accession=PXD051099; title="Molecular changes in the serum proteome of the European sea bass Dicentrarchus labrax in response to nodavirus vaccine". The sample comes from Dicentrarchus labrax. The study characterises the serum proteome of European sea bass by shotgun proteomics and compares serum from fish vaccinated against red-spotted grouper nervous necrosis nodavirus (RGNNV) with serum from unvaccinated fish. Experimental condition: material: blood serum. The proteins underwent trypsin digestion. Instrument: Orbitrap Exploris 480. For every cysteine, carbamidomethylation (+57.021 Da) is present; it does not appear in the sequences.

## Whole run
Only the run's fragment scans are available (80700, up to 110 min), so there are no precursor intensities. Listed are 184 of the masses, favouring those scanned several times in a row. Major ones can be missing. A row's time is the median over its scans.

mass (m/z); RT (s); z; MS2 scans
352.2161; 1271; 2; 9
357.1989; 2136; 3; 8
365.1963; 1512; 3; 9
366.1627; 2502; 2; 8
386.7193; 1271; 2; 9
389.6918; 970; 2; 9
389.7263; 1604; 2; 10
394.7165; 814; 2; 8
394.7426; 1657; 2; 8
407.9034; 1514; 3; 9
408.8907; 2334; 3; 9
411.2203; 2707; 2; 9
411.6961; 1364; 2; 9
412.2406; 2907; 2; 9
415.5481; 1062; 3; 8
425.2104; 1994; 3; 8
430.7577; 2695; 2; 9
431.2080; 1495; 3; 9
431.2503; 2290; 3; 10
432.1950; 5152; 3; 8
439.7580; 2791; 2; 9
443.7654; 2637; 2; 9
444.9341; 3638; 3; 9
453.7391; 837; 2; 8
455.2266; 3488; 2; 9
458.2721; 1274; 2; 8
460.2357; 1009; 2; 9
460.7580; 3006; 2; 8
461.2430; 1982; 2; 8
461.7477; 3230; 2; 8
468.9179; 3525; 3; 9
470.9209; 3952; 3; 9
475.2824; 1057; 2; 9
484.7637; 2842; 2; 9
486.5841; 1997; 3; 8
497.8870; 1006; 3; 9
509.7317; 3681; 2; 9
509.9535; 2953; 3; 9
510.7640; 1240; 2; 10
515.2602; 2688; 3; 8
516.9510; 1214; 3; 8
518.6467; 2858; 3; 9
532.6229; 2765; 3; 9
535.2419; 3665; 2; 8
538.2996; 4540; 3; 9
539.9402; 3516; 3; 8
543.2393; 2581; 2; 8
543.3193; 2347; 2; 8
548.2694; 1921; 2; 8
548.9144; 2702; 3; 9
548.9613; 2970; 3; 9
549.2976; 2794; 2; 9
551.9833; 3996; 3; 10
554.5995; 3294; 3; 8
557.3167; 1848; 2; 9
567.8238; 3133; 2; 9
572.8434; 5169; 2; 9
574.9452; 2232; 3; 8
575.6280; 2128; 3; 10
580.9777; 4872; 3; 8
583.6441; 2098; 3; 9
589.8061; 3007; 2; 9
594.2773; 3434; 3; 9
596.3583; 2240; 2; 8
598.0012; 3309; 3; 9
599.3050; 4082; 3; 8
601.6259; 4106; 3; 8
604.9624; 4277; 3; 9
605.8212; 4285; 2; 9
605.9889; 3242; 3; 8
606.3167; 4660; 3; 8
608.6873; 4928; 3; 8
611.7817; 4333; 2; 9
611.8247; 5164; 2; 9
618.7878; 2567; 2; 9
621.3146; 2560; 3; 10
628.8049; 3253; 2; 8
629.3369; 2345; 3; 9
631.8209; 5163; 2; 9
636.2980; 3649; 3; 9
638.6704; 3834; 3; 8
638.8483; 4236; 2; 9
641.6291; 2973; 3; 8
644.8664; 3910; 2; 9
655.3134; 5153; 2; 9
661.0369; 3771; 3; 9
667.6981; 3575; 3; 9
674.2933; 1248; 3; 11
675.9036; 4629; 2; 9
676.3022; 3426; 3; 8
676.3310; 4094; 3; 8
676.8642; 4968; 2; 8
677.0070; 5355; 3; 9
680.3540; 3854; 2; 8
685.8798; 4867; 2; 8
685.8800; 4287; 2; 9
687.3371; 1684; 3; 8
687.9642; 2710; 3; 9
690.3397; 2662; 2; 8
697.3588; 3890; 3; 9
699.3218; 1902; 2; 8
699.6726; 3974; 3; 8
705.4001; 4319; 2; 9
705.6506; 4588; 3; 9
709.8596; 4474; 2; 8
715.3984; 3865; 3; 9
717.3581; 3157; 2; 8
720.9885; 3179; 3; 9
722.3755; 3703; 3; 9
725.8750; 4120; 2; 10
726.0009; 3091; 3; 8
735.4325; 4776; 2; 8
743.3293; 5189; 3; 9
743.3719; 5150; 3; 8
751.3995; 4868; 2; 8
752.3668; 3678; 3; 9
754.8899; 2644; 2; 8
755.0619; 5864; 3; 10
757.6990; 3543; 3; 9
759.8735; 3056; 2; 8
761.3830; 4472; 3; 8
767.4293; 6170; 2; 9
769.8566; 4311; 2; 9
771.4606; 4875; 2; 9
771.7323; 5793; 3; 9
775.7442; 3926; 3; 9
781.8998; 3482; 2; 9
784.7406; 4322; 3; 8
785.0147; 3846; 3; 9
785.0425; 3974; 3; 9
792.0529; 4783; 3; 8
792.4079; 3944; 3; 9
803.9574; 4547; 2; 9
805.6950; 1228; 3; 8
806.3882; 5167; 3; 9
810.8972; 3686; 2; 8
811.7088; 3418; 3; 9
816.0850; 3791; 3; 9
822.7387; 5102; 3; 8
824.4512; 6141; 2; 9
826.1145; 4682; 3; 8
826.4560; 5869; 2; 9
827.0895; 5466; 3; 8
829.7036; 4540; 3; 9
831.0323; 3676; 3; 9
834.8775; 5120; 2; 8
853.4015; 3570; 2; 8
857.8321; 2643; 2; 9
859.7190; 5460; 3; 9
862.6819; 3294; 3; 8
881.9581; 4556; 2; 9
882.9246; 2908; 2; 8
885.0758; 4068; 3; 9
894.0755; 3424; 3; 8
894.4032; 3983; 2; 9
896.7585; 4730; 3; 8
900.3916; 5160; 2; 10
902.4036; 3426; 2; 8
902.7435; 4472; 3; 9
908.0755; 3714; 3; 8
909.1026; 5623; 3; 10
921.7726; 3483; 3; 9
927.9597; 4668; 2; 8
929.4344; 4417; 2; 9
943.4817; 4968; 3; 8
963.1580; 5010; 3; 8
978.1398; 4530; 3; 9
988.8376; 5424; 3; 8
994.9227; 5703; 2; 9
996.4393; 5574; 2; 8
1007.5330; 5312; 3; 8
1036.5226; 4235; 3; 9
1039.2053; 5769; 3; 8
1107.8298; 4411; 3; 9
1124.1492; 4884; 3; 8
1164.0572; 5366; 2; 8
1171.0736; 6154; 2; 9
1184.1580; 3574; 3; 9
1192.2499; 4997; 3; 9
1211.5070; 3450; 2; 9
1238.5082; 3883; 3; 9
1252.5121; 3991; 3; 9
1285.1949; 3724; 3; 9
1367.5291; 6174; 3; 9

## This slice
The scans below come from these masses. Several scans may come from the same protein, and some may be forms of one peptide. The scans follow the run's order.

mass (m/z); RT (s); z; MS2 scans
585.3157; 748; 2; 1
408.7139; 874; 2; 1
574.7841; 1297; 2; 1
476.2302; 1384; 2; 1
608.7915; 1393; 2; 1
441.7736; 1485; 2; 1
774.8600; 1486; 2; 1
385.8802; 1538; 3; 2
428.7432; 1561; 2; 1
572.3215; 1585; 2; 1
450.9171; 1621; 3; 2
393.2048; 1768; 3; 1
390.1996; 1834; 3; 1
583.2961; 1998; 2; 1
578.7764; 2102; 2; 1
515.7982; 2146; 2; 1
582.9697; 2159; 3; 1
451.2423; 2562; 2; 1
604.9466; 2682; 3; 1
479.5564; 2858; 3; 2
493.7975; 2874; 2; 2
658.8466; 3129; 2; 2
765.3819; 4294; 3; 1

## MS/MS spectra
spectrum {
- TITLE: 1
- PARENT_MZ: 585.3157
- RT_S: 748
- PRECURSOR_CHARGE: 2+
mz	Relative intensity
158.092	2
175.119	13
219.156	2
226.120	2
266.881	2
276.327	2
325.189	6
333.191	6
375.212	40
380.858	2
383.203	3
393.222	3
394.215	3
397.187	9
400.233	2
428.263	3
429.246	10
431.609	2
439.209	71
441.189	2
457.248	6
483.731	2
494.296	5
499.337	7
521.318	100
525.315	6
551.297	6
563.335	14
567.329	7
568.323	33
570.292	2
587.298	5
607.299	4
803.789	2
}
Peaks accounted for: none made
Peptide: not identified

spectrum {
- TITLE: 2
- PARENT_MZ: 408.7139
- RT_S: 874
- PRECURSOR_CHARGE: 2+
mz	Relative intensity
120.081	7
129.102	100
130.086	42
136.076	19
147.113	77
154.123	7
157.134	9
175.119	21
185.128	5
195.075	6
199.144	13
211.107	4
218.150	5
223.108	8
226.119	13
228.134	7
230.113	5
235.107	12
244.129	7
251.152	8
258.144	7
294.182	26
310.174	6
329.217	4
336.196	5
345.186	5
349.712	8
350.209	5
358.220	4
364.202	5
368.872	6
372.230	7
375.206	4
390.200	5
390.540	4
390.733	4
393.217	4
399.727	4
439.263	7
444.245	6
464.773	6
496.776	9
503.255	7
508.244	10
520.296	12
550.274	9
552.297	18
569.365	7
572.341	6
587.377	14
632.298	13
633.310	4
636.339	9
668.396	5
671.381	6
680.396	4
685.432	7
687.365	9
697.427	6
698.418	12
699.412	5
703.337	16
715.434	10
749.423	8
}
Peaks accounted for:
| m/z | ion |
|---|---|
| 175.119 | y1 |
| 703.337 | y6 |
| 632.298 | y5 |
| 157.134 | a2 |
| 503.255 | y4 |
| 185.128 | b2 |
Peptide: LAEQAER
Match probability: 85%
Alternatives: something else (confidence 15%)
Protein: Tyrosine 3-monooxygenase/tryptophan 5-monooxygenase activation protein, beta polypeptide a (ywhaba, A0A8P4GHV7)

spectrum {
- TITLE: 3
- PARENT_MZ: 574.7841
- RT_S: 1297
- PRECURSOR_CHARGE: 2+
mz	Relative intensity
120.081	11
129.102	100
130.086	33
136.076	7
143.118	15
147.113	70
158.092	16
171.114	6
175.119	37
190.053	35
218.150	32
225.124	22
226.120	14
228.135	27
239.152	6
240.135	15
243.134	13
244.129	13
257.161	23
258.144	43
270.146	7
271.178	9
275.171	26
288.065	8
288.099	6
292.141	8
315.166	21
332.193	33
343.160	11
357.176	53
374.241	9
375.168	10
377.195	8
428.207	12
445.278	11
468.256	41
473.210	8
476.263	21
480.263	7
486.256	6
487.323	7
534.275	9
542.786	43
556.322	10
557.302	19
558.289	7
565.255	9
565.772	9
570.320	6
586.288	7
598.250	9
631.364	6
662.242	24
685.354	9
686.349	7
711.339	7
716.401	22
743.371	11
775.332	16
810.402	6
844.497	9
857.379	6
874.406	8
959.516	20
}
Peaks accounted for:
| m/z | ion |
|---|---|
| 129.102 | y1-H2O |
| 147.113 | y1 |
| 258.144 | y2-NH3 |
| 542.786 | precursor-CH4SO 2+ |
| 190.053 | b1 |
| 130.086 | y1-NH3 |
| 275.171 | y2 |
| 662.242 | b5 |
| 257.161 | y2-H2O |
| 716.401 | y6 |
| 959.516 | y8 |
| 775.332 | b6 |
| 343.160 | internal NDL |
| 565.772 | precursor-H2O 2+ |
| 598.250 | b5-CH4SO |
| 374.241 | y3 |
| 844.497 | y7 |
| 874.406 | b7 |
| 480.263 | y8 2+ |
| 487.323 | y4 |
| 857.379 | b7-NH3 |
| 810.402 | b7-CH4SO |
Peptide: [Acetyl]-M[Oxidation]DKNDLVQK
Match probability: 99%
Protein: Tyrosine 3-monooxygenase/tryptophan 5-monooxygenase activation protein, beta polypeptide a (ywhaba, A0A8P4GHV7)

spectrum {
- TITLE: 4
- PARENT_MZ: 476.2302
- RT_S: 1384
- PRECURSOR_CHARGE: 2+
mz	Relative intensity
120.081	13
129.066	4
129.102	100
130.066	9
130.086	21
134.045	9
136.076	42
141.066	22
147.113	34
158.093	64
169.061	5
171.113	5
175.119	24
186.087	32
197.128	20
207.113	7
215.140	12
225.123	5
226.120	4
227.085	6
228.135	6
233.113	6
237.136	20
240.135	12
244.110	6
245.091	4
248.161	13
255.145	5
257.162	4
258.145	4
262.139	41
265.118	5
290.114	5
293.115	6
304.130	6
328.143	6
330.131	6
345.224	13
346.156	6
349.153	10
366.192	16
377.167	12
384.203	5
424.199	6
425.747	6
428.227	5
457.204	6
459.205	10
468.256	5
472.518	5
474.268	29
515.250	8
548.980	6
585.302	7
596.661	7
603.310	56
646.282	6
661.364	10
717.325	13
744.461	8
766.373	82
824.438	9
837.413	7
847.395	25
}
Peaks accounted for:
| m/z | ion |
|---|---|
| 766.373 | y6 |
| 158.093 | a2 |
| 603.310 | y5 |
| 136.076 | immonium Y |
| 186.087 | b2 |
| 474.268 | y4 |
| 175.119 | y1 |
| 345.224 | y3 |
| 349.153 | b3 |
| 585.302 | y5-H2O |
| 837.413 | y7 |
| 330.131 | internal EEA |
| 169.061 | b2-NH3 |
| 257.162 | y2-NH3 |
Peptide: NAYEEAVR
Match probability: 99%
Protein: Adenosine deaminase (ada, A0A8C4EY27)

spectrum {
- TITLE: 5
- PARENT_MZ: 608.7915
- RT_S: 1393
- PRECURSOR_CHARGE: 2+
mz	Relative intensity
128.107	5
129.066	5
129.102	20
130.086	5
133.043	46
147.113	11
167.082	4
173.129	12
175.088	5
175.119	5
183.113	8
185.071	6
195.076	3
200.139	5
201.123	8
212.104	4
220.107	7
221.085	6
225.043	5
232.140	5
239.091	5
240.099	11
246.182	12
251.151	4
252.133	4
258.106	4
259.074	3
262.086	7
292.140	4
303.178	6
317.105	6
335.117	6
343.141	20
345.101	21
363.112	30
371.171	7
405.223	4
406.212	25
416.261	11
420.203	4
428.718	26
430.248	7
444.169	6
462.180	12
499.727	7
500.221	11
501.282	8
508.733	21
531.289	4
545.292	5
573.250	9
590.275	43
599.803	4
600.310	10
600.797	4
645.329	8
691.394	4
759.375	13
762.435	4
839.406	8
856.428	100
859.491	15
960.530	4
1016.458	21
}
Peaks accounted for:
| m/z | ion |
|---|---|
| 856.428 | y8 |
| 133.043 | immonium C(cam) |
| 428.718 | y8 2+ |
| 1016.458 | y9 |
| 508.733 | y9 2+ |
| 343.141 | b3-H2O |
| 759.375 | y7 |
| 173.129 | a2 |
| 500.221 | y9-NH3 2+ |
| 416.261 | y4 |
| 645.329 | y6 |
| 839.406 | y8-NH3 |
| 201.123 | b2 |
| 183.113 | b2-H2O |
| 499.727 | y9-H2O 2+ |
| 262.086 | internal TC |
| 303.178 | y3 |
| 232.140 | y2 |
| 175.119 | y1 |
| 129.066 | internal AG |
| 212.104 | internal PN |
| 531.289 | y5 |
| 420.203 | y8-NH3 2+ |
Peptide: VTCPNNDLAGR
Match probability: 99%
Protein: Carboxylic ester hydrolase (si:ch211-71n6.4, A0A8C4HAL4)

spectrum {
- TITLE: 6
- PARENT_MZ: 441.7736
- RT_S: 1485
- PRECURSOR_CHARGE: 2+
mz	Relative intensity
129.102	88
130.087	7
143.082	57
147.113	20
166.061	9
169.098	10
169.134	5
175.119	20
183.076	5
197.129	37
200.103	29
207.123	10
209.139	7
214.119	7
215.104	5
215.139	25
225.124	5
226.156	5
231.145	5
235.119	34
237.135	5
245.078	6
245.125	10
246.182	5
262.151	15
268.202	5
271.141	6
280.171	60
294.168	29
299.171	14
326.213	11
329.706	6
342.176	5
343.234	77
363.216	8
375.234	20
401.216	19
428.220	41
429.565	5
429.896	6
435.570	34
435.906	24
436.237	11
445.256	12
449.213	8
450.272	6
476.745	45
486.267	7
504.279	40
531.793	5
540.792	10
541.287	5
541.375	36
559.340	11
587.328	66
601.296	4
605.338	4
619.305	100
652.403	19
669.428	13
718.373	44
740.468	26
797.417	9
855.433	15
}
Peaks accounted for:
| m/z | ion |
|---|---|
| 129.102 | y1-H2O |
| 343.234 | y3 |
| 143.082 | b2 |
| 541.375 | y5 |
| 740.468 | y7 |
| 147.113 | y1 |
| 652.403 | y6-NH3 |
| 299.171 | internal AQV |
| 669.428 | y6 |
| 214.119 | b3 |
| 130.087 | y1-NH3 |
| 271.141 | internal AAQ |
| 246.182 | y2 |
| 342.176 | b4 |
Peptide: AAAQVVPVK
Match probability: 99%
Protein: Cystatin fetuin-B-type domain-containing protein (si:ch211-262h13.5, A0A8C4HMV3)
Likely also present: ELKPHVDELSR (3+, m/z 441.57): y1 175.119, y2 262.151, y3 375.234, y4 504.279, b5 605.338, y5 619.305, y6 718.373, y7 855.433

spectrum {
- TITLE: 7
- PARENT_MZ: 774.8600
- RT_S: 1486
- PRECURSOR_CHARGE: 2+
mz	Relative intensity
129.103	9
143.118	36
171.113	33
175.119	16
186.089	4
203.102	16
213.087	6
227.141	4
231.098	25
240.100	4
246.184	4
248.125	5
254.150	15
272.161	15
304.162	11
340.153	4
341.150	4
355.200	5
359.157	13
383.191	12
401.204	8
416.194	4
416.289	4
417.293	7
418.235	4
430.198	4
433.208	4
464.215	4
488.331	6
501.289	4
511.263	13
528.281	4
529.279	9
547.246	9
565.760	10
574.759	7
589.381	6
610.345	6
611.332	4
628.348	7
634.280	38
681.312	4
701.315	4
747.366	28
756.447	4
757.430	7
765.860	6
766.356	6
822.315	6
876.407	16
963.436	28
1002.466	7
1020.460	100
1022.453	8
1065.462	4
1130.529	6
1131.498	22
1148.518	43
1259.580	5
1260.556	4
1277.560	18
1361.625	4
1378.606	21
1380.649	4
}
Peaks accounted for:
| m/z | ion |
|---|---|
| 1020.460 | y9 |
| 1148.518 | y10 |
| 634.280 | y5 |
| 143.118 | a2 |
| 171.113 | b2 |
| 747.366 | y6 |
| 963.436 | y8 |
| 231.098 | internal TE |
| 1131.498 | y10-NH3 |
| 1378.606 | y12 |
| 1277.560 | y11 |
| 175.119 | y1 |
| 876.407 | y7 |
| 203.102 | internal TE-CO |
| 272.161 | b3 |
| 254.150 | b3-H2O |
| 359.157 | internal TEQ |
| 383.191 | b4-H2O |
| 304.162 | y2 |
| 565.760 | y10-H2O 2+ |
| 547.246 | y4 |
| 401.204 | b4 |
| 574.759 | y10 2+ |
| 1002.466 | b10 |
| 213.087 | internal TE-H2O |
| 766.356 | precursor-H2O 2+ isotope |
| 765.860 | precursor-H2O 2+ |
| 186.089 | internal QG |
| 430.198 | y7-NH3 2+ |
| 433.208 | y3 |
Peptide: AVTEQGSELSNEER
Match probability: 99%
Protein: Tyrosine 3-monooxygenase/tryptophan 5-monooxygenase activation protein, beta polypeptide a (ywhaba, A0A8P4GHV7)

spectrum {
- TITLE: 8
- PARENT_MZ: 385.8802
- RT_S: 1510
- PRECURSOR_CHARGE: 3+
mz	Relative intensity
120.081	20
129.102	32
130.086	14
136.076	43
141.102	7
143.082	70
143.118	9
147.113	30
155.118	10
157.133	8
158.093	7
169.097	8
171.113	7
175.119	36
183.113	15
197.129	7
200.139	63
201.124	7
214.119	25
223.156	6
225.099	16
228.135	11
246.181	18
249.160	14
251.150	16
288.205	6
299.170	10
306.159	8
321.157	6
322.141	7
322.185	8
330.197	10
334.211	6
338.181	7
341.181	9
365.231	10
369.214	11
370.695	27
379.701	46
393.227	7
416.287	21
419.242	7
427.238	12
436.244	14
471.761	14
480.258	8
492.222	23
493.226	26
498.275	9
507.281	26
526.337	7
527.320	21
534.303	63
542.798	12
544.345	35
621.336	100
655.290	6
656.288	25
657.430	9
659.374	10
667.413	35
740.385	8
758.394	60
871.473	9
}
Peaks accounted for:
| m/z | ion |
|---|---|
| 621.336 | y5 |
| 143.082 | b2 |
| 534.303 | y4 |
| 758.394 | y6 |
| 379.701 | y6 2+ |
| 136.076 | immonium Y |
| 175.119 | y1 |
| 370.695 | y6-H2O 2+ |
| 507.281 | y9 2+ |
| 214.119 | b3 |
| 251.150 | internal LH |
| 225.099 | internal HS |
| 471.761 | y8 2+ |
| 436.244 | y7 2+ |
| 542.798 | y10 2+ |
| 427.238 | y7-H2O 2+ |
| 871.473 | y7 |
| 498.275 | y9-H2O 2+ |
| 740.385 | y6-H2O |
| 322.185 | internal ALH |
| 338.181 | y2 |
| 419.242 | y3-H2O |
| 393.227 | internal AALH |
| 158.093 | y1-NH3 |
| 197.129 | internal PV |
| 321.157 | y2-NH3 |
| 223.156 | internal LH-CO |
Peptide: AAAALHSPVYR
Match probability: 99%
Protein: Carboxylic ester hydrolase (si:ch211-71n6.4, A0A8C4HAL4)

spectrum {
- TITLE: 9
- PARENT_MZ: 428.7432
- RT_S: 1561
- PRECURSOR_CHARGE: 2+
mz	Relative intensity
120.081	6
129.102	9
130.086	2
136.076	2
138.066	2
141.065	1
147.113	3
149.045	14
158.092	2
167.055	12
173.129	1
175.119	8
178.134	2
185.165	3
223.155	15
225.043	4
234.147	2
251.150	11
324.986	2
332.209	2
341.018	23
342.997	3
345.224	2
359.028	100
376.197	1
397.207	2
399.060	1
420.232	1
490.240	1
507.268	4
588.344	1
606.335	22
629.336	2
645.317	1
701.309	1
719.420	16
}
Peaks accounted for:
| m/z | ion |
|---|---|
| 606.335 | y5 |
| 719.420 | y6 |
| 223.155 | a2 |
| 251.150 | b2 |
| 175.119 | y1 |
| 120.081 | immonium F |
| 507.268 | y4 |
| 158.092 | y1-NH3 |
| 332.209 | b3-H2O |
| 420.232 | precursor-NH3 2+ |
| 376.197 | y3-NH3 |
| 490.240 | y4-NH3 |
Peptide: HLVNFAR
Match probability: 99%
Protein: Carboxylic ester hydrolase (si:ch211-71n6.4, A0A8C4HAL4)

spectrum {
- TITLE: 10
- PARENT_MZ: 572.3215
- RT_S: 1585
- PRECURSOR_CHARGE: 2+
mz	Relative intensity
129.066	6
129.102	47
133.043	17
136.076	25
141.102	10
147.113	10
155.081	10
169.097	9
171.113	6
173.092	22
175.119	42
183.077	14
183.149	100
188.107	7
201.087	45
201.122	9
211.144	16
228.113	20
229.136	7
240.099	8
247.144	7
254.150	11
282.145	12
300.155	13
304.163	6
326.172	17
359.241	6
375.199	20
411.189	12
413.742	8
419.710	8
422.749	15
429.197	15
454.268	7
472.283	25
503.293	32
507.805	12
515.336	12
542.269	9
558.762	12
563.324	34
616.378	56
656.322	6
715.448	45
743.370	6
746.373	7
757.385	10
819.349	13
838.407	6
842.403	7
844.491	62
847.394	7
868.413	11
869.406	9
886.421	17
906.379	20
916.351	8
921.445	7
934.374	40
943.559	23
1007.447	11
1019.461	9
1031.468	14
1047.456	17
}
Peaks accounted for:
| m/z | ion |
|---|---|
| 844.491 | y7 |
| 616.378 | y5 |
| 201.087 | b2 |
| 715.448 | y6 |
| 175.119 | y1 |
| 563.324 | precursor-H2O 2+ |
| 503.293 | y4 |
| 472.283 | y8 2+ |
| 943.559 | y8 |
| 173.092 | a2 |
| 375.199 | y3 |
| 429.197 | b4 |
| 422.749 | y7 2+ |
| 183.077 | b2-H2O |
| 300.155 | b3 |
| 282.145 | b3-H2O |
| 507.805 | y9 2+ |
| 411.189 | b4-H2O |
| 413.742 | y7-H2O 2+ |
| 171.113 | internal AV |
| 304.163 | y2 |
Peptide: EAVEVLKAER
Match probability: 99%
Protein: Adenosine deaminase (ada, A0A8C4EY27)

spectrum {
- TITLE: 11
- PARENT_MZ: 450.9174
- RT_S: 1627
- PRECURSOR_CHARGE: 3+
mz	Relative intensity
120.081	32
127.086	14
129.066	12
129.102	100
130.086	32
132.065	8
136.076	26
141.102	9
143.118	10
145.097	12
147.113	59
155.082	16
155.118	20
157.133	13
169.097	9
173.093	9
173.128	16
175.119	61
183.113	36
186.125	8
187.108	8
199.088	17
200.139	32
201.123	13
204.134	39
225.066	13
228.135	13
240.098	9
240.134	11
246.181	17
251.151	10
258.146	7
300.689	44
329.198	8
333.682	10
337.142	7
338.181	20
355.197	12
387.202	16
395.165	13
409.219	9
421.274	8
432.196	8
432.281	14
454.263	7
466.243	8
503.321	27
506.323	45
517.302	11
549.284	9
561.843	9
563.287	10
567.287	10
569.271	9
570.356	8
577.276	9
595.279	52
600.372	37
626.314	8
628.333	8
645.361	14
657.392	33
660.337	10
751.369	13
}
Peaks accounted for:
| m/z | ion |
|---|---|
| 129.102 | y1-H2O |
| 147.113 | y1 |
| 595.279 | b6 |
| 300.689 | y6 2+ |
| 600.372 | y6 |
| 183.113 | b2-H2O |
| 657.392 | y7 |
| 130.086 | y1-NH3 |
| 503.321 | y5 |
| 338.181 | b3 |
| 246.181 | y2 |
| 173.128 | y3 2+ |
| 432.281 | y4 |
| 751.369 | b8 |
| 201.123 | b2 |
| 395.165 | internal HAGE |
| 355.197 | internal PASV |
| 240.134 | internal ASV-H2O |
| 567.287 | a6 |
| 577.276 | b6-H2O |
| 409.219 | b4 |
| 329.198 | y7 2+ |
| 466.243 | b5 |
| 454.263 | internal PASVV |
| 258.146 | internal ASV |
Peptide: TVHAGEVGPASVVK
Match probability: 99%
Protein: Adenosine deaminase (ada, A0A8C4EY27)

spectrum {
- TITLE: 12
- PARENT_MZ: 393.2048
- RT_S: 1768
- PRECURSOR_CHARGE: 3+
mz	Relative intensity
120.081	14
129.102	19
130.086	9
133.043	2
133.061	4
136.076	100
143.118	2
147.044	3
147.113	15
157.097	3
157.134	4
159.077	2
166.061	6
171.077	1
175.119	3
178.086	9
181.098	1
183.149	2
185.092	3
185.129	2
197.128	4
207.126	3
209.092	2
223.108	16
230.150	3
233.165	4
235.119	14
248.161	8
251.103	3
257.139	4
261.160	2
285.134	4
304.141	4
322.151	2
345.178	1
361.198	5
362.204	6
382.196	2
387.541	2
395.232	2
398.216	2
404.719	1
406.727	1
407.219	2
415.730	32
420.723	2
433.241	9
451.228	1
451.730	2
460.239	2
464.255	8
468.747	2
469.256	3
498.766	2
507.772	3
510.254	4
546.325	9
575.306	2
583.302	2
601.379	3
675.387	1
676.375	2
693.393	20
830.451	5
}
Peaks accounted for:
| m/z | ion |
|---|---|
| 136.076 | immonium Y |
| 415.730 | y7 2+ |
| 693.393 | y6 |
| 129.102 | y1-H2O |
| 223.108 | a2 |
| 147.113 | y1 |
| 120.081 | immonium F |
| 235.119 | internal PH |
| 546.325 | y5 |
| 130.086 | y1-NH3 |
| 433.241 | y4 |
| 248.161 | y2 |
| 464.255 | y8 2+ |
| 362.204 | y3 |
| 830.451 | y7 |
| 285.134 | internal HF |
| 157.134 | internal LA-CO |
| 233.165 | internal FL-CO |
| 304.141 | internal SPH-H2O |
| 257.139 | internal HF-CO |
| 157.097 | internal SP-CO |
| 207.126 | internal PH-CO |
| 469.256 | internal HFLA |
| 185.092 | internal SP |
| 251.103 | b2 |
| 507.772 | y9 2+ |
| 230.150 | y2-H2O |
| 398.216 | internal HFL |
| 185.129 | internal LA |
| 261.160 | internal FL |
| 407.219 | y7-NH3 2+ |
| 322.151 | internal SPH |
| 498.766 | y9-H2O 2+ |
| 675.387 | y6-H2O |
| 345.178 | y3-NH3 |
| 406.727 | y7-H2O 2+ |
Peptide: YSPHFLANTK
Match probability: 99%
Protein: Adenosine deaminase (ada, A0A8C4EY27)

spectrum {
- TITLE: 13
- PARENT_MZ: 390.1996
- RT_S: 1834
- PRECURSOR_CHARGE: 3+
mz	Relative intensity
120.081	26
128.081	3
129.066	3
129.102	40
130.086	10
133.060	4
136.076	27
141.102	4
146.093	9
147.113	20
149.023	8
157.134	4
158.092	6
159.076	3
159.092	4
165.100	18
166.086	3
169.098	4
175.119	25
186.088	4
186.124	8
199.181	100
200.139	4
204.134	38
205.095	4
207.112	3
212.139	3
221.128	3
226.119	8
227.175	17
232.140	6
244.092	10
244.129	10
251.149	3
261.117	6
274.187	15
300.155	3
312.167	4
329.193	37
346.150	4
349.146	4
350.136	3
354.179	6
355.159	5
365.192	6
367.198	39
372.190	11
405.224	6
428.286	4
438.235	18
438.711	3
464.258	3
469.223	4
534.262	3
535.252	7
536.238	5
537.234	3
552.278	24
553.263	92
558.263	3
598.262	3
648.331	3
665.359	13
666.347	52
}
Peaks accounted for:
| m/z | ion |
|---|---|
| 329.193 | y3 |
| 120.081 | immonium F |
| 175.119 | y1 |
| 165.100 | y3 2+ |
| 232.140 | y2 |
| 365.192 | b3 |
| 158.092 | y1-NH3 |
| 312.167 | y3-NH3 |
| 200.139 | a2 |
| 558.263 | y6 |
| 464.258 | b4 |
Peptide: NIHVFGGDPGR
Match probability: 98%
Protein: Carboxylic ester hydrolase (si:ch211-71n6.4, A0A8C4HAL4)

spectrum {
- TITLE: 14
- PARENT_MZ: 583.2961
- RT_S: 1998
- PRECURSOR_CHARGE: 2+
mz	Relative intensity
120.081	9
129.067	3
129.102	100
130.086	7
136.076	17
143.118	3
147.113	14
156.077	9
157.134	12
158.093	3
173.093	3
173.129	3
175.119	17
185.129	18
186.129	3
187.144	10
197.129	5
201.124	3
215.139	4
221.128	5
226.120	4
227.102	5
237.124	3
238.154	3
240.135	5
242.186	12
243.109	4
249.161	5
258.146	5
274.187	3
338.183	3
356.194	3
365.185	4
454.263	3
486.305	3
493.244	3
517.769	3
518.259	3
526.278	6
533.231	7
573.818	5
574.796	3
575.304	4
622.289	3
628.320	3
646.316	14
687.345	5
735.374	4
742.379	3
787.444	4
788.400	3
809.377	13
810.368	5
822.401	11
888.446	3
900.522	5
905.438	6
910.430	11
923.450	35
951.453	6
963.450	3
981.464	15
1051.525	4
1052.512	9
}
Peaks accounted for:
| m/z | ion |
|---|---|
| 185.129 | b2 |
| 175.119 | y1 |
| 136.076 | immonium Y |
| 981.464 | y8 |
| 646.316 | y5 |
| 809.377 | y6 |
| 157.134 | a2 |
| 910.430 | y7 |
| 533.231 | y4 |
| 238.154 | b3-H2O |
| 963.450 | y8-H2O |
| 158.093 | y1-NH3 |
Peptide: LAATYINEDR
Match probability: 99%
Protein: Cystatin fetuin-B-type domain-containing protein (si:ch211-262h13.5, A0A8C4HMV3)

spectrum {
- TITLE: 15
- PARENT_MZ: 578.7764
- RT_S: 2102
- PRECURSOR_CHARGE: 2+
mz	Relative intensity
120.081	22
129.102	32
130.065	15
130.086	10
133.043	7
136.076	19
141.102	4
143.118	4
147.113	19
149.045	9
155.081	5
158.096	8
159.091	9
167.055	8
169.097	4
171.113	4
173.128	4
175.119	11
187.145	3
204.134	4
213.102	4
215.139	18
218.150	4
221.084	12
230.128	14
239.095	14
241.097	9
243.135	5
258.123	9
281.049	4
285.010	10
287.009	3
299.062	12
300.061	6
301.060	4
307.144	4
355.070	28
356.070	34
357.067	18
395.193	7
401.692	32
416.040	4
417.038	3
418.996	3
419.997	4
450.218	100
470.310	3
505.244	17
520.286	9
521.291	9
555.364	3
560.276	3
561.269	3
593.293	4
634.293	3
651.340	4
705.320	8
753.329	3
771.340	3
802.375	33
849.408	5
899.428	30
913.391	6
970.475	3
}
Peaks accounted for:
| m/z | ion |
|---|---|
| 450.218 | y8 2+ |
| 802.375 | y7 |
| 401.692 | y7 2+ |
| 129.102 | y1-H2O |
| 899.428 | y8 |
| 147.113 | y1 |
| 505.244 | y4 |
| 230.128 | a2 |
| 130.086 | y1-NH3 |
| 258.123 | b2 |
| 159.091 | immonium W |
| 705.320 | y6 |
| 395.193 | internal PPAE |
| 133.043 | immonium C(cam) |
| 141.102 | internal AP-CO |
| 593.293 | internal PPAEPT |
| 169.097 | internal AP |
| 307.144 | y2 |
| 970.475 | y9 |
Peptide: WAPPAEPTCK
Match probability: 99%
Protein: Carboxylic ester hydrolase (si:ch211-71n6.4, A0A8C4HAL4)

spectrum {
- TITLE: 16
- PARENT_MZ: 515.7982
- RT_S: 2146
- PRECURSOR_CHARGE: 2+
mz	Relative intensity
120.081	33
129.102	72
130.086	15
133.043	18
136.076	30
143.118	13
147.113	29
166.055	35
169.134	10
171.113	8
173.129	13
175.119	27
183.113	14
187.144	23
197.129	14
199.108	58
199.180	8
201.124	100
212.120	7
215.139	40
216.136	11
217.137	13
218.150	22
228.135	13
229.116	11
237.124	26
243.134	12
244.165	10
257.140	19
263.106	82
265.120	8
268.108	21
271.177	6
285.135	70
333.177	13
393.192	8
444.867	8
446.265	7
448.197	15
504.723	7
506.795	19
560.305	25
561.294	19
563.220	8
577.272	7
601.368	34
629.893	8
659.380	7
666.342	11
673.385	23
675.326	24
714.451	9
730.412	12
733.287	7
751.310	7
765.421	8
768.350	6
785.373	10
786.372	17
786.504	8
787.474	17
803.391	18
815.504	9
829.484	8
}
Peaks accounted for:
| m/z | ion |
|---|---|
| 129.102 | y1-H2O |
| 601.368 | y7 |
| 147.113 | y1 |
| 506.795 | precursor-H2O 2+ |
| 130.086 | y1-NH3 |
| 815.504 | y9 |
| 714.451 | y8 |
Peptide: QSTLGAGLGVK
Match probability: 90%
Protein: Cystatin fetuin-B-type domain-containing protein (si:ch211-262h13.5, A0A8C4HMV3)

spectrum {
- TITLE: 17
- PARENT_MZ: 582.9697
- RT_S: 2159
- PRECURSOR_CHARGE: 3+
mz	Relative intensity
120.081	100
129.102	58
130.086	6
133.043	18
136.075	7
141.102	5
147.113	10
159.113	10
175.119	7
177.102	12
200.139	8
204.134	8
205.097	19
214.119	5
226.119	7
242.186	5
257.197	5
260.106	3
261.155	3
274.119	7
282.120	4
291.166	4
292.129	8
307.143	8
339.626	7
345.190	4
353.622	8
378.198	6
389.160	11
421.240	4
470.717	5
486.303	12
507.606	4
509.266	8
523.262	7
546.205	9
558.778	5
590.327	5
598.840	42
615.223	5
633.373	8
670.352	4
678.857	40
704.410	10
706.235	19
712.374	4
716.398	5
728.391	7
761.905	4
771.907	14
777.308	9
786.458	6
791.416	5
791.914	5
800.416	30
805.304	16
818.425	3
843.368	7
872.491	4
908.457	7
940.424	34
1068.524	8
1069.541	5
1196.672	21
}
Peaks accounted for:
| m/z | ion |
|---|---|
| 120.081 | immonium F |
| 129.102 | y1-H2O |
| 598.840 | y11 2+ |
| 678.857 | y12 2+ |
| 800.416 | y15 2+ |
| 1196.672 | y11 |
| 205.097 | b2 |
| 133.043 | immonium C(cam) |
| 771.907 | y14 2+ |
| 177.102 | a2 |
| 147.113 | y1 |
| 292.129 | b3 |
| 204.134 | y2 |
| 274.119 | b3-H2O |
| 226.119 | internal PQ |
| 728.391 | y13 2+ |
| 130.086 | y1-NH3 |
| 378.198 | y4 |
| 716.398 | y7 |
| 791.914 | y15-H2O 2+ isotope |
| 791.416 | y15-H2O 2+ |
| 590.327 | y11-NH3 2+ |
| 291.166 | y3 |
| 872.491 | y8 |
| 260.106 | internal VC |
Peptide: FGSVCPQVRPLQSSGK
Match probability: 99%
Protein: Carboxylic ester hydrolase (si:ch211-71n6.4, A0A8C4HAL4)
Likely also present: LDTHRDGLHAFPITR (3+, m/z 583.64): y1 175.119, y4 486.303, y5 633.373, y6 704.410, b8 908.457

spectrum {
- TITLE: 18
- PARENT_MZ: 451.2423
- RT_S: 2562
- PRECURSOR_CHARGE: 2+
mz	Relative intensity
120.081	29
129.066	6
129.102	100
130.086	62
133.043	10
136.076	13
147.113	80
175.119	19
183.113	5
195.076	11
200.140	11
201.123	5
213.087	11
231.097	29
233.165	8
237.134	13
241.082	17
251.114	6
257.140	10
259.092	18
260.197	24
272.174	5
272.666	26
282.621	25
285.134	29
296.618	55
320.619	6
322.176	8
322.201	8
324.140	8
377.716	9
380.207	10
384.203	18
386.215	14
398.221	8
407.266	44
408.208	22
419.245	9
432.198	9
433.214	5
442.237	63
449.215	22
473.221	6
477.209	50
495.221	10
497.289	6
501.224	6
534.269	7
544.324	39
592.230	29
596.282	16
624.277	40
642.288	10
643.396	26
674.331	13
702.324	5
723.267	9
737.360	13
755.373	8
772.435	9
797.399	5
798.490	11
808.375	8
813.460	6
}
Peaks accounted for:
| m/z | ion |
|---|---|
| 129.102 | y1-H2O |
| 147.113 | y1 |
| 442.237 | precursor-H2O 2+ |
| 130.086 | y1-NH3 |
| 477.209 | b4-H2O |
| 407.266 | y3 |
| 624.277 | b5-H2O |
| 544.324 | y4 |
| 120.081 | immonium F |
| 285.134 | internal HF |
| 231.097 | a2 |
| 272.666 | y4 2+ |
| 643.396 | y5 |
| 260.197 | y2 |
| 384.203 | internal VHF |
| 259.092 | b2 |
| 241.082 | b2-H2O |
| 737.360 | b6-H2O |
| 237.134 | internal VH |
| 495.221 | b4 |
| 642.288 | b5 |
| 257.140 | internal HF-CO |
| 772.435 | y6 |
| 377.716 | y6-H2O 2+ |
| 755.373 | b6 |
| 322.201 | y5 2+ |
| 398.221 | internal HFL |
| 497.289 | internal VHFL |
Peptide: [Acetyl]-SEVHFLK
Match probability: 85%
Alternatives: something else (confidence 15%)
Protein: Integrin, alpha 6b (LOC127361641, A0A8C4GUH3)

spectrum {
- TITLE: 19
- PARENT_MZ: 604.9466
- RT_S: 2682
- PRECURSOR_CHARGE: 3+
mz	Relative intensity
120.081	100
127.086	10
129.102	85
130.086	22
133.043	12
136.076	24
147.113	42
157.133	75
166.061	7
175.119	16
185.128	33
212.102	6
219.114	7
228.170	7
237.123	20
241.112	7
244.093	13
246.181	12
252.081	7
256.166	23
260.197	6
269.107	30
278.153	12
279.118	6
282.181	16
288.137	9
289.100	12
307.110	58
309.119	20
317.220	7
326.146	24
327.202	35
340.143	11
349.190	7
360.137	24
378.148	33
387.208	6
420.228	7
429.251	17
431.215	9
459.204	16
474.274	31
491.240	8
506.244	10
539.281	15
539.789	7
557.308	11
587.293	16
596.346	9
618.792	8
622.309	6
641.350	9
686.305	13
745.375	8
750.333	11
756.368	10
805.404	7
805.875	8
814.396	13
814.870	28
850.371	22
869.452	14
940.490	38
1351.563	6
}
Peaks accounted for:
| m/z | ion |
|---|---|
| 129.102 | y1-H2O |
| 157.133 | a2 |
| 147.113 | y1 |
| 185.128 | b2 |
| 136.076 | immonium Y |
| 850.371 | y15 2+ |
| 130.086 | y1-NH3 |
| 686.305 | y12 2+ |
| 278.153 | y2 |
| 750.333 | y13 2+ |
| 420.228 | y4 |
| 349.190 | y3 |
| 622.309 | y6 |
Peptide: LAEQAERYDDMAAAMK
Match probability: 99%
Protein: Tyrosine 3-monooxygenase/tryptophan 5-monooxygenase activation protein, beta polypeptide a (ywhaba, A0A8P4GHV7)

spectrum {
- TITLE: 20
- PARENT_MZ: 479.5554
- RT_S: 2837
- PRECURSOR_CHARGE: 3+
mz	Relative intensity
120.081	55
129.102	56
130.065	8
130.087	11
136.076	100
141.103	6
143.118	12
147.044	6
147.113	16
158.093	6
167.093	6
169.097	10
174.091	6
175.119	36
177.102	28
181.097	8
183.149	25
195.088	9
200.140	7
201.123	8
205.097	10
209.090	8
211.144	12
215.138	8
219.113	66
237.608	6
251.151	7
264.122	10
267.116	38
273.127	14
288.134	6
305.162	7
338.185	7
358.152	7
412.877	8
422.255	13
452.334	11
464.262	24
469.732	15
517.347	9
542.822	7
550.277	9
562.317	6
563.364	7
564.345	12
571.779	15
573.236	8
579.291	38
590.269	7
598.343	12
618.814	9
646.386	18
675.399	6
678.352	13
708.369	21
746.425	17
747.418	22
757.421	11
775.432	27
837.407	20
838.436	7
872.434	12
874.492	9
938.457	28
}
Peaks accounted for:
| m/z | ion |
|---|---|
| 136.076 | immonium Y |
| 120.081 | immonium F |
| 267.116 | a2 |
| 175.119 | y1 |
| 938.457 | y7 |
| 708.369 | y5 |
| 837.407 | y6 |
| 469.732 | y7 2+ |
| 571.779 | y9 2+ |
| 158.093 | y1-NH3 |
Peptide: YMGFTEEEFKR
Match probability: 99%
Protein: Adenosine deaminase (ada, A0A8C4EY27)

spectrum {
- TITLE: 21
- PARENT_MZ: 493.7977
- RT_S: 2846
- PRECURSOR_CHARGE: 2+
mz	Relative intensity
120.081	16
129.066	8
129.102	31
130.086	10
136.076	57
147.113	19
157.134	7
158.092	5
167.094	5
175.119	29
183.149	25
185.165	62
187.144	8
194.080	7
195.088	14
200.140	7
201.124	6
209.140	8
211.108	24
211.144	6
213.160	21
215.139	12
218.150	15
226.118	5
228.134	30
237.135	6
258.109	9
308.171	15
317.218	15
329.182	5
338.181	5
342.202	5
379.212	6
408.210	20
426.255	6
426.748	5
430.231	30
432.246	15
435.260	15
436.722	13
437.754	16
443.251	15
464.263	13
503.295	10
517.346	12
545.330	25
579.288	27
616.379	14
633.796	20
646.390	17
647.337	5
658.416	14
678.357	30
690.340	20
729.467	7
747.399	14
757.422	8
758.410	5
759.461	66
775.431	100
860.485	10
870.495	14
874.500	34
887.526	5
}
Peaks accounted for:
| m/z | ion |
|---|---|
| 759.461 | y7 |
| 129.102 | y1-H2O |
| 228.134 | b2 |
| 545.330 | y5 |
| 211.108 | b2-NH3 |
| 147.113 | y1 |
| 317.218 | y3 |
| 432.246 | y4 |
| 443.251 | internal TILD |
| 435.260 | y8-H2O 2+ |
| 218.150 | y2 |
| 658.416 | y6 |
| 870.495 | y8-NH3 |
| 130.086 | y1-NH3 |
| 200.140 | a2 |
| 201.124 | y2-NH3 |
| 329.182 | b3 |
| 342.202 | internal ILD |
| 887.526 | y8 |
Peptide: VQTILDVAK
Match probability: 99%
Protein: Adenosine deaminase (ada, A0A8C4EY27)

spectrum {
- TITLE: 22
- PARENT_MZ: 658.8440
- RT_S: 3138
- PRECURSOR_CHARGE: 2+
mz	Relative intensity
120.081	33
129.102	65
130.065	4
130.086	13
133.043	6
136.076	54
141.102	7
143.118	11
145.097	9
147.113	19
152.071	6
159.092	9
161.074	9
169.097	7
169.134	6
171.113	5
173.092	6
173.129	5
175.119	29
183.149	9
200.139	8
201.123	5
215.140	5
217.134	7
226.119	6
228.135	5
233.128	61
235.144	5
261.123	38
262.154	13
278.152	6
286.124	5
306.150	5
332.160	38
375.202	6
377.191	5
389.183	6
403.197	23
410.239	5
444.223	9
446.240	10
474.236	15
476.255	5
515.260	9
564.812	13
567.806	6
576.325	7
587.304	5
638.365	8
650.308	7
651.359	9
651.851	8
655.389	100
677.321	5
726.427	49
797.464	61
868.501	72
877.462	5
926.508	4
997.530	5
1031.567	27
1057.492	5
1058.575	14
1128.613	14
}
Peaks accounted for:
| m/z | ion |
|---|---|
| 655.389 | y6 |
| 868.501 | y9 |
| 233.128 | internal PY-CO |
| 797.464 | y8 |
| 136.076 | immonium Y |
| 726.427 | y7 |
| 332.160 | internal PYA |
| 261.123 | internal PY |
| 175.119 | y1 |
| 1031.567 | y10 |
| 403.197 | internal PYAA |
| 474.236 | internal PYAAA |
| 1128.613 | y11 |
| 564.812 | y11 2+ |
| 161.074 | a2 |
| 638.365 | y6-NH3 |
| 200.139 | internal NL-CO |
| 141.102 | internal AP-CO |
| 169.097 | internal AP |
| 228.135 | internal NL |
| 286.124 | b3 |
Peptide: GMPYAAAPVGNLR
Match probability: 99%
Protein: Carboxylic ester hydrolase (si:ch211-71n6.4, A0A8C4HAL4)

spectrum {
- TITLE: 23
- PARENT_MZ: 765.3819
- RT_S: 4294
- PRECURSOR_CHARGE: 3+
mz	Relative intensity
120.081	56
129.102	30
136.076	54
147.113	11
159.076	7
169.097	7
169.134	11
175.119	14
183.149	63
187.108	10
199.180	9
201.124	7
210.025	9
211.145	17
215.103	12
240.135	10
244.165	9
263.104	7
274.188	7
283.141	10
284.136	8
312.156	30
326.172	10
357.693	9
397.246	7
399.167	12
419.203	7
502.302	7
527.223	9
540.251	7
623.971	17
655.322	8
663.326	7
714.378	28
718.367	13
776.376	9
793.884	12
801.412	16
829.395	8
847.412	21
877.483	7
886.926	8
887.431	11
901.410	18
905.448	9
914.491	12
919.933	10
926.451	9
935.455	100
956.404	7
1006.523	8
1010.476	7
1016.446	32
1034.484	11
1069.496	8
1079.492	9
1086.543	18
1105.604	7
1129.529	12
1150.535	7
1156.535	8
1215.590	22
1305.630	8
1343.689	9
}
Peaks accounted for:
| m/z | ion |
|---|---|
| 935.455 | y16 2+ |
| 312.156 | b3 |
| 714.378 | y6 |
| 1215.590 | y11 |
| 1086.543 | y10 |
| 801.412 | y7 |
| 175.119 | y1 |
| 793.884 | y14 2+ |
| 215.103 | b2 |
| 914.491 | y8 |
| 399.167 | internal PWD |
| 887.431 | y15 2+ isotope |
| 187.108 | a2 |
| 326.172 | internal DPI |
| 926.451 | y16-H2O 2+ |
| 527.223 | internal PWDQ |
| 357.693 | y6 2+ |
| 1343.689 | y12 |
| 886.926 | y15 2+ |
| 655.322 | internal PWDQK |
| 502.302 | y4 |
| 274.188 | y2 |
Peptide: VDPIPWDQKEGDLSPDEVVR
Match probability: 99%
Protein: Adenosine deaminase (ada, A0A8C4EY27)

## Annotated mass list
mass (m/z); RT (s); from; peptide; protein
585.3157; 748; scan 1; unknown; -
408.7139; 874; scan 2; LAEQAER; ywhaba
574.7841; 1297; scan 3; [Acetyl]-M[Oxidation]DKNDLVQK; ywhaba
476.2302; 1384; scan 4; NAYEEAVR; ada
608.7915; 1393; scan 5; VTCPNNDLAGR; si:ch211-71n6.4
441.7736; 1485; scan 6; AAAQVVPVK; si:ch211-262h13.5
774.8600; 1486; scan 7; AVTEQGSELSNEER; ywhaba
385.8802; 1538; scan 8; AAAALHSPVYR; si:ch211-71n6.4
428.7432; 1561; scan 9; HLVNFAR; si:ch211-71n6.4
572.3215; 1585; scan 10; EAVEVLKAER; ada
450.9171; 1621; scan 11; TVHAGEVGPASVVK; ada
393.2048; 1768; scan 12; YSPHFLANTK; ada
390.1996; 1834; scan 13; NIHVFGGDPGR; si:ch211-71n6.4
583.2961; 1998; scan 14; LAATYINEDR; si:ch211-262h13.5
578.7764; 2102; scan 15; WAPPAEPTCK; si:ch211-71n6.4
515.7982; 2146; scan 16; QSTLGAGLGVK; si:ch211-262h13.5
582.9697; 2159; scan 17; FGSVCPQVRPLQSSGK; si:ch211-71n6.4
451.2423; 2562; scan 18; [Acetyl]-SEVHFLK; Integrin, alpha 6b (A0A8C4GUH3)
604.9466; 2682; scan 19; LAEQAERYDDMAAAMK; ywhaba
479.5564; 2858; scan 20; YMGFTEEEFKR; ada
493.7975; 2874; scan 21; VQTILDVAK; ada
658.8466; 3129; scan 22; GMPYAAAPVGNLR; si:ch211-71n6.4
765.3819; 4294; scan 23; VDPIPWDQKEGDLSPDEVVR; ada

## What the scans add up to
- Scans 2, 3, 7 and 19: 4 peptides of Tyrosine 3-monooxygenase/tryptophan 5-monooxygenase activation protein, beta polypeptide a (ywhaba, A0A8P4GHV7). These scans cover residues 1-9 and 12-41 of its 252 residues.
- Scans 4, 10, 11, 12, 20, 21 and 23: 7 peptides of Adenosine deaminase (ada, A0A8C4EY27). These scans cover residues 75-83, 153-182, 249-256, 262-285 and 365-375 of its 410 residues.
- Scans 5, 8, 9, 13, 15, 17 and 22: 7 peptides of Carboxylic ester hydrolase (si:ch211-71n6.4, A0A8C4HAL4). These scans cover residues 97-119, 128-143, 246-256, 460-481 and 541-547 of its 595 residues.
- Scans 6, 14 and 16: 3 peptides of Cystatin fetuin-B-type domain-containing protein (si:ch211-262h13.5, A0A8C4HMV3). These scans cover residues 50-59, 182-192 and 197-205 of its 431 residues.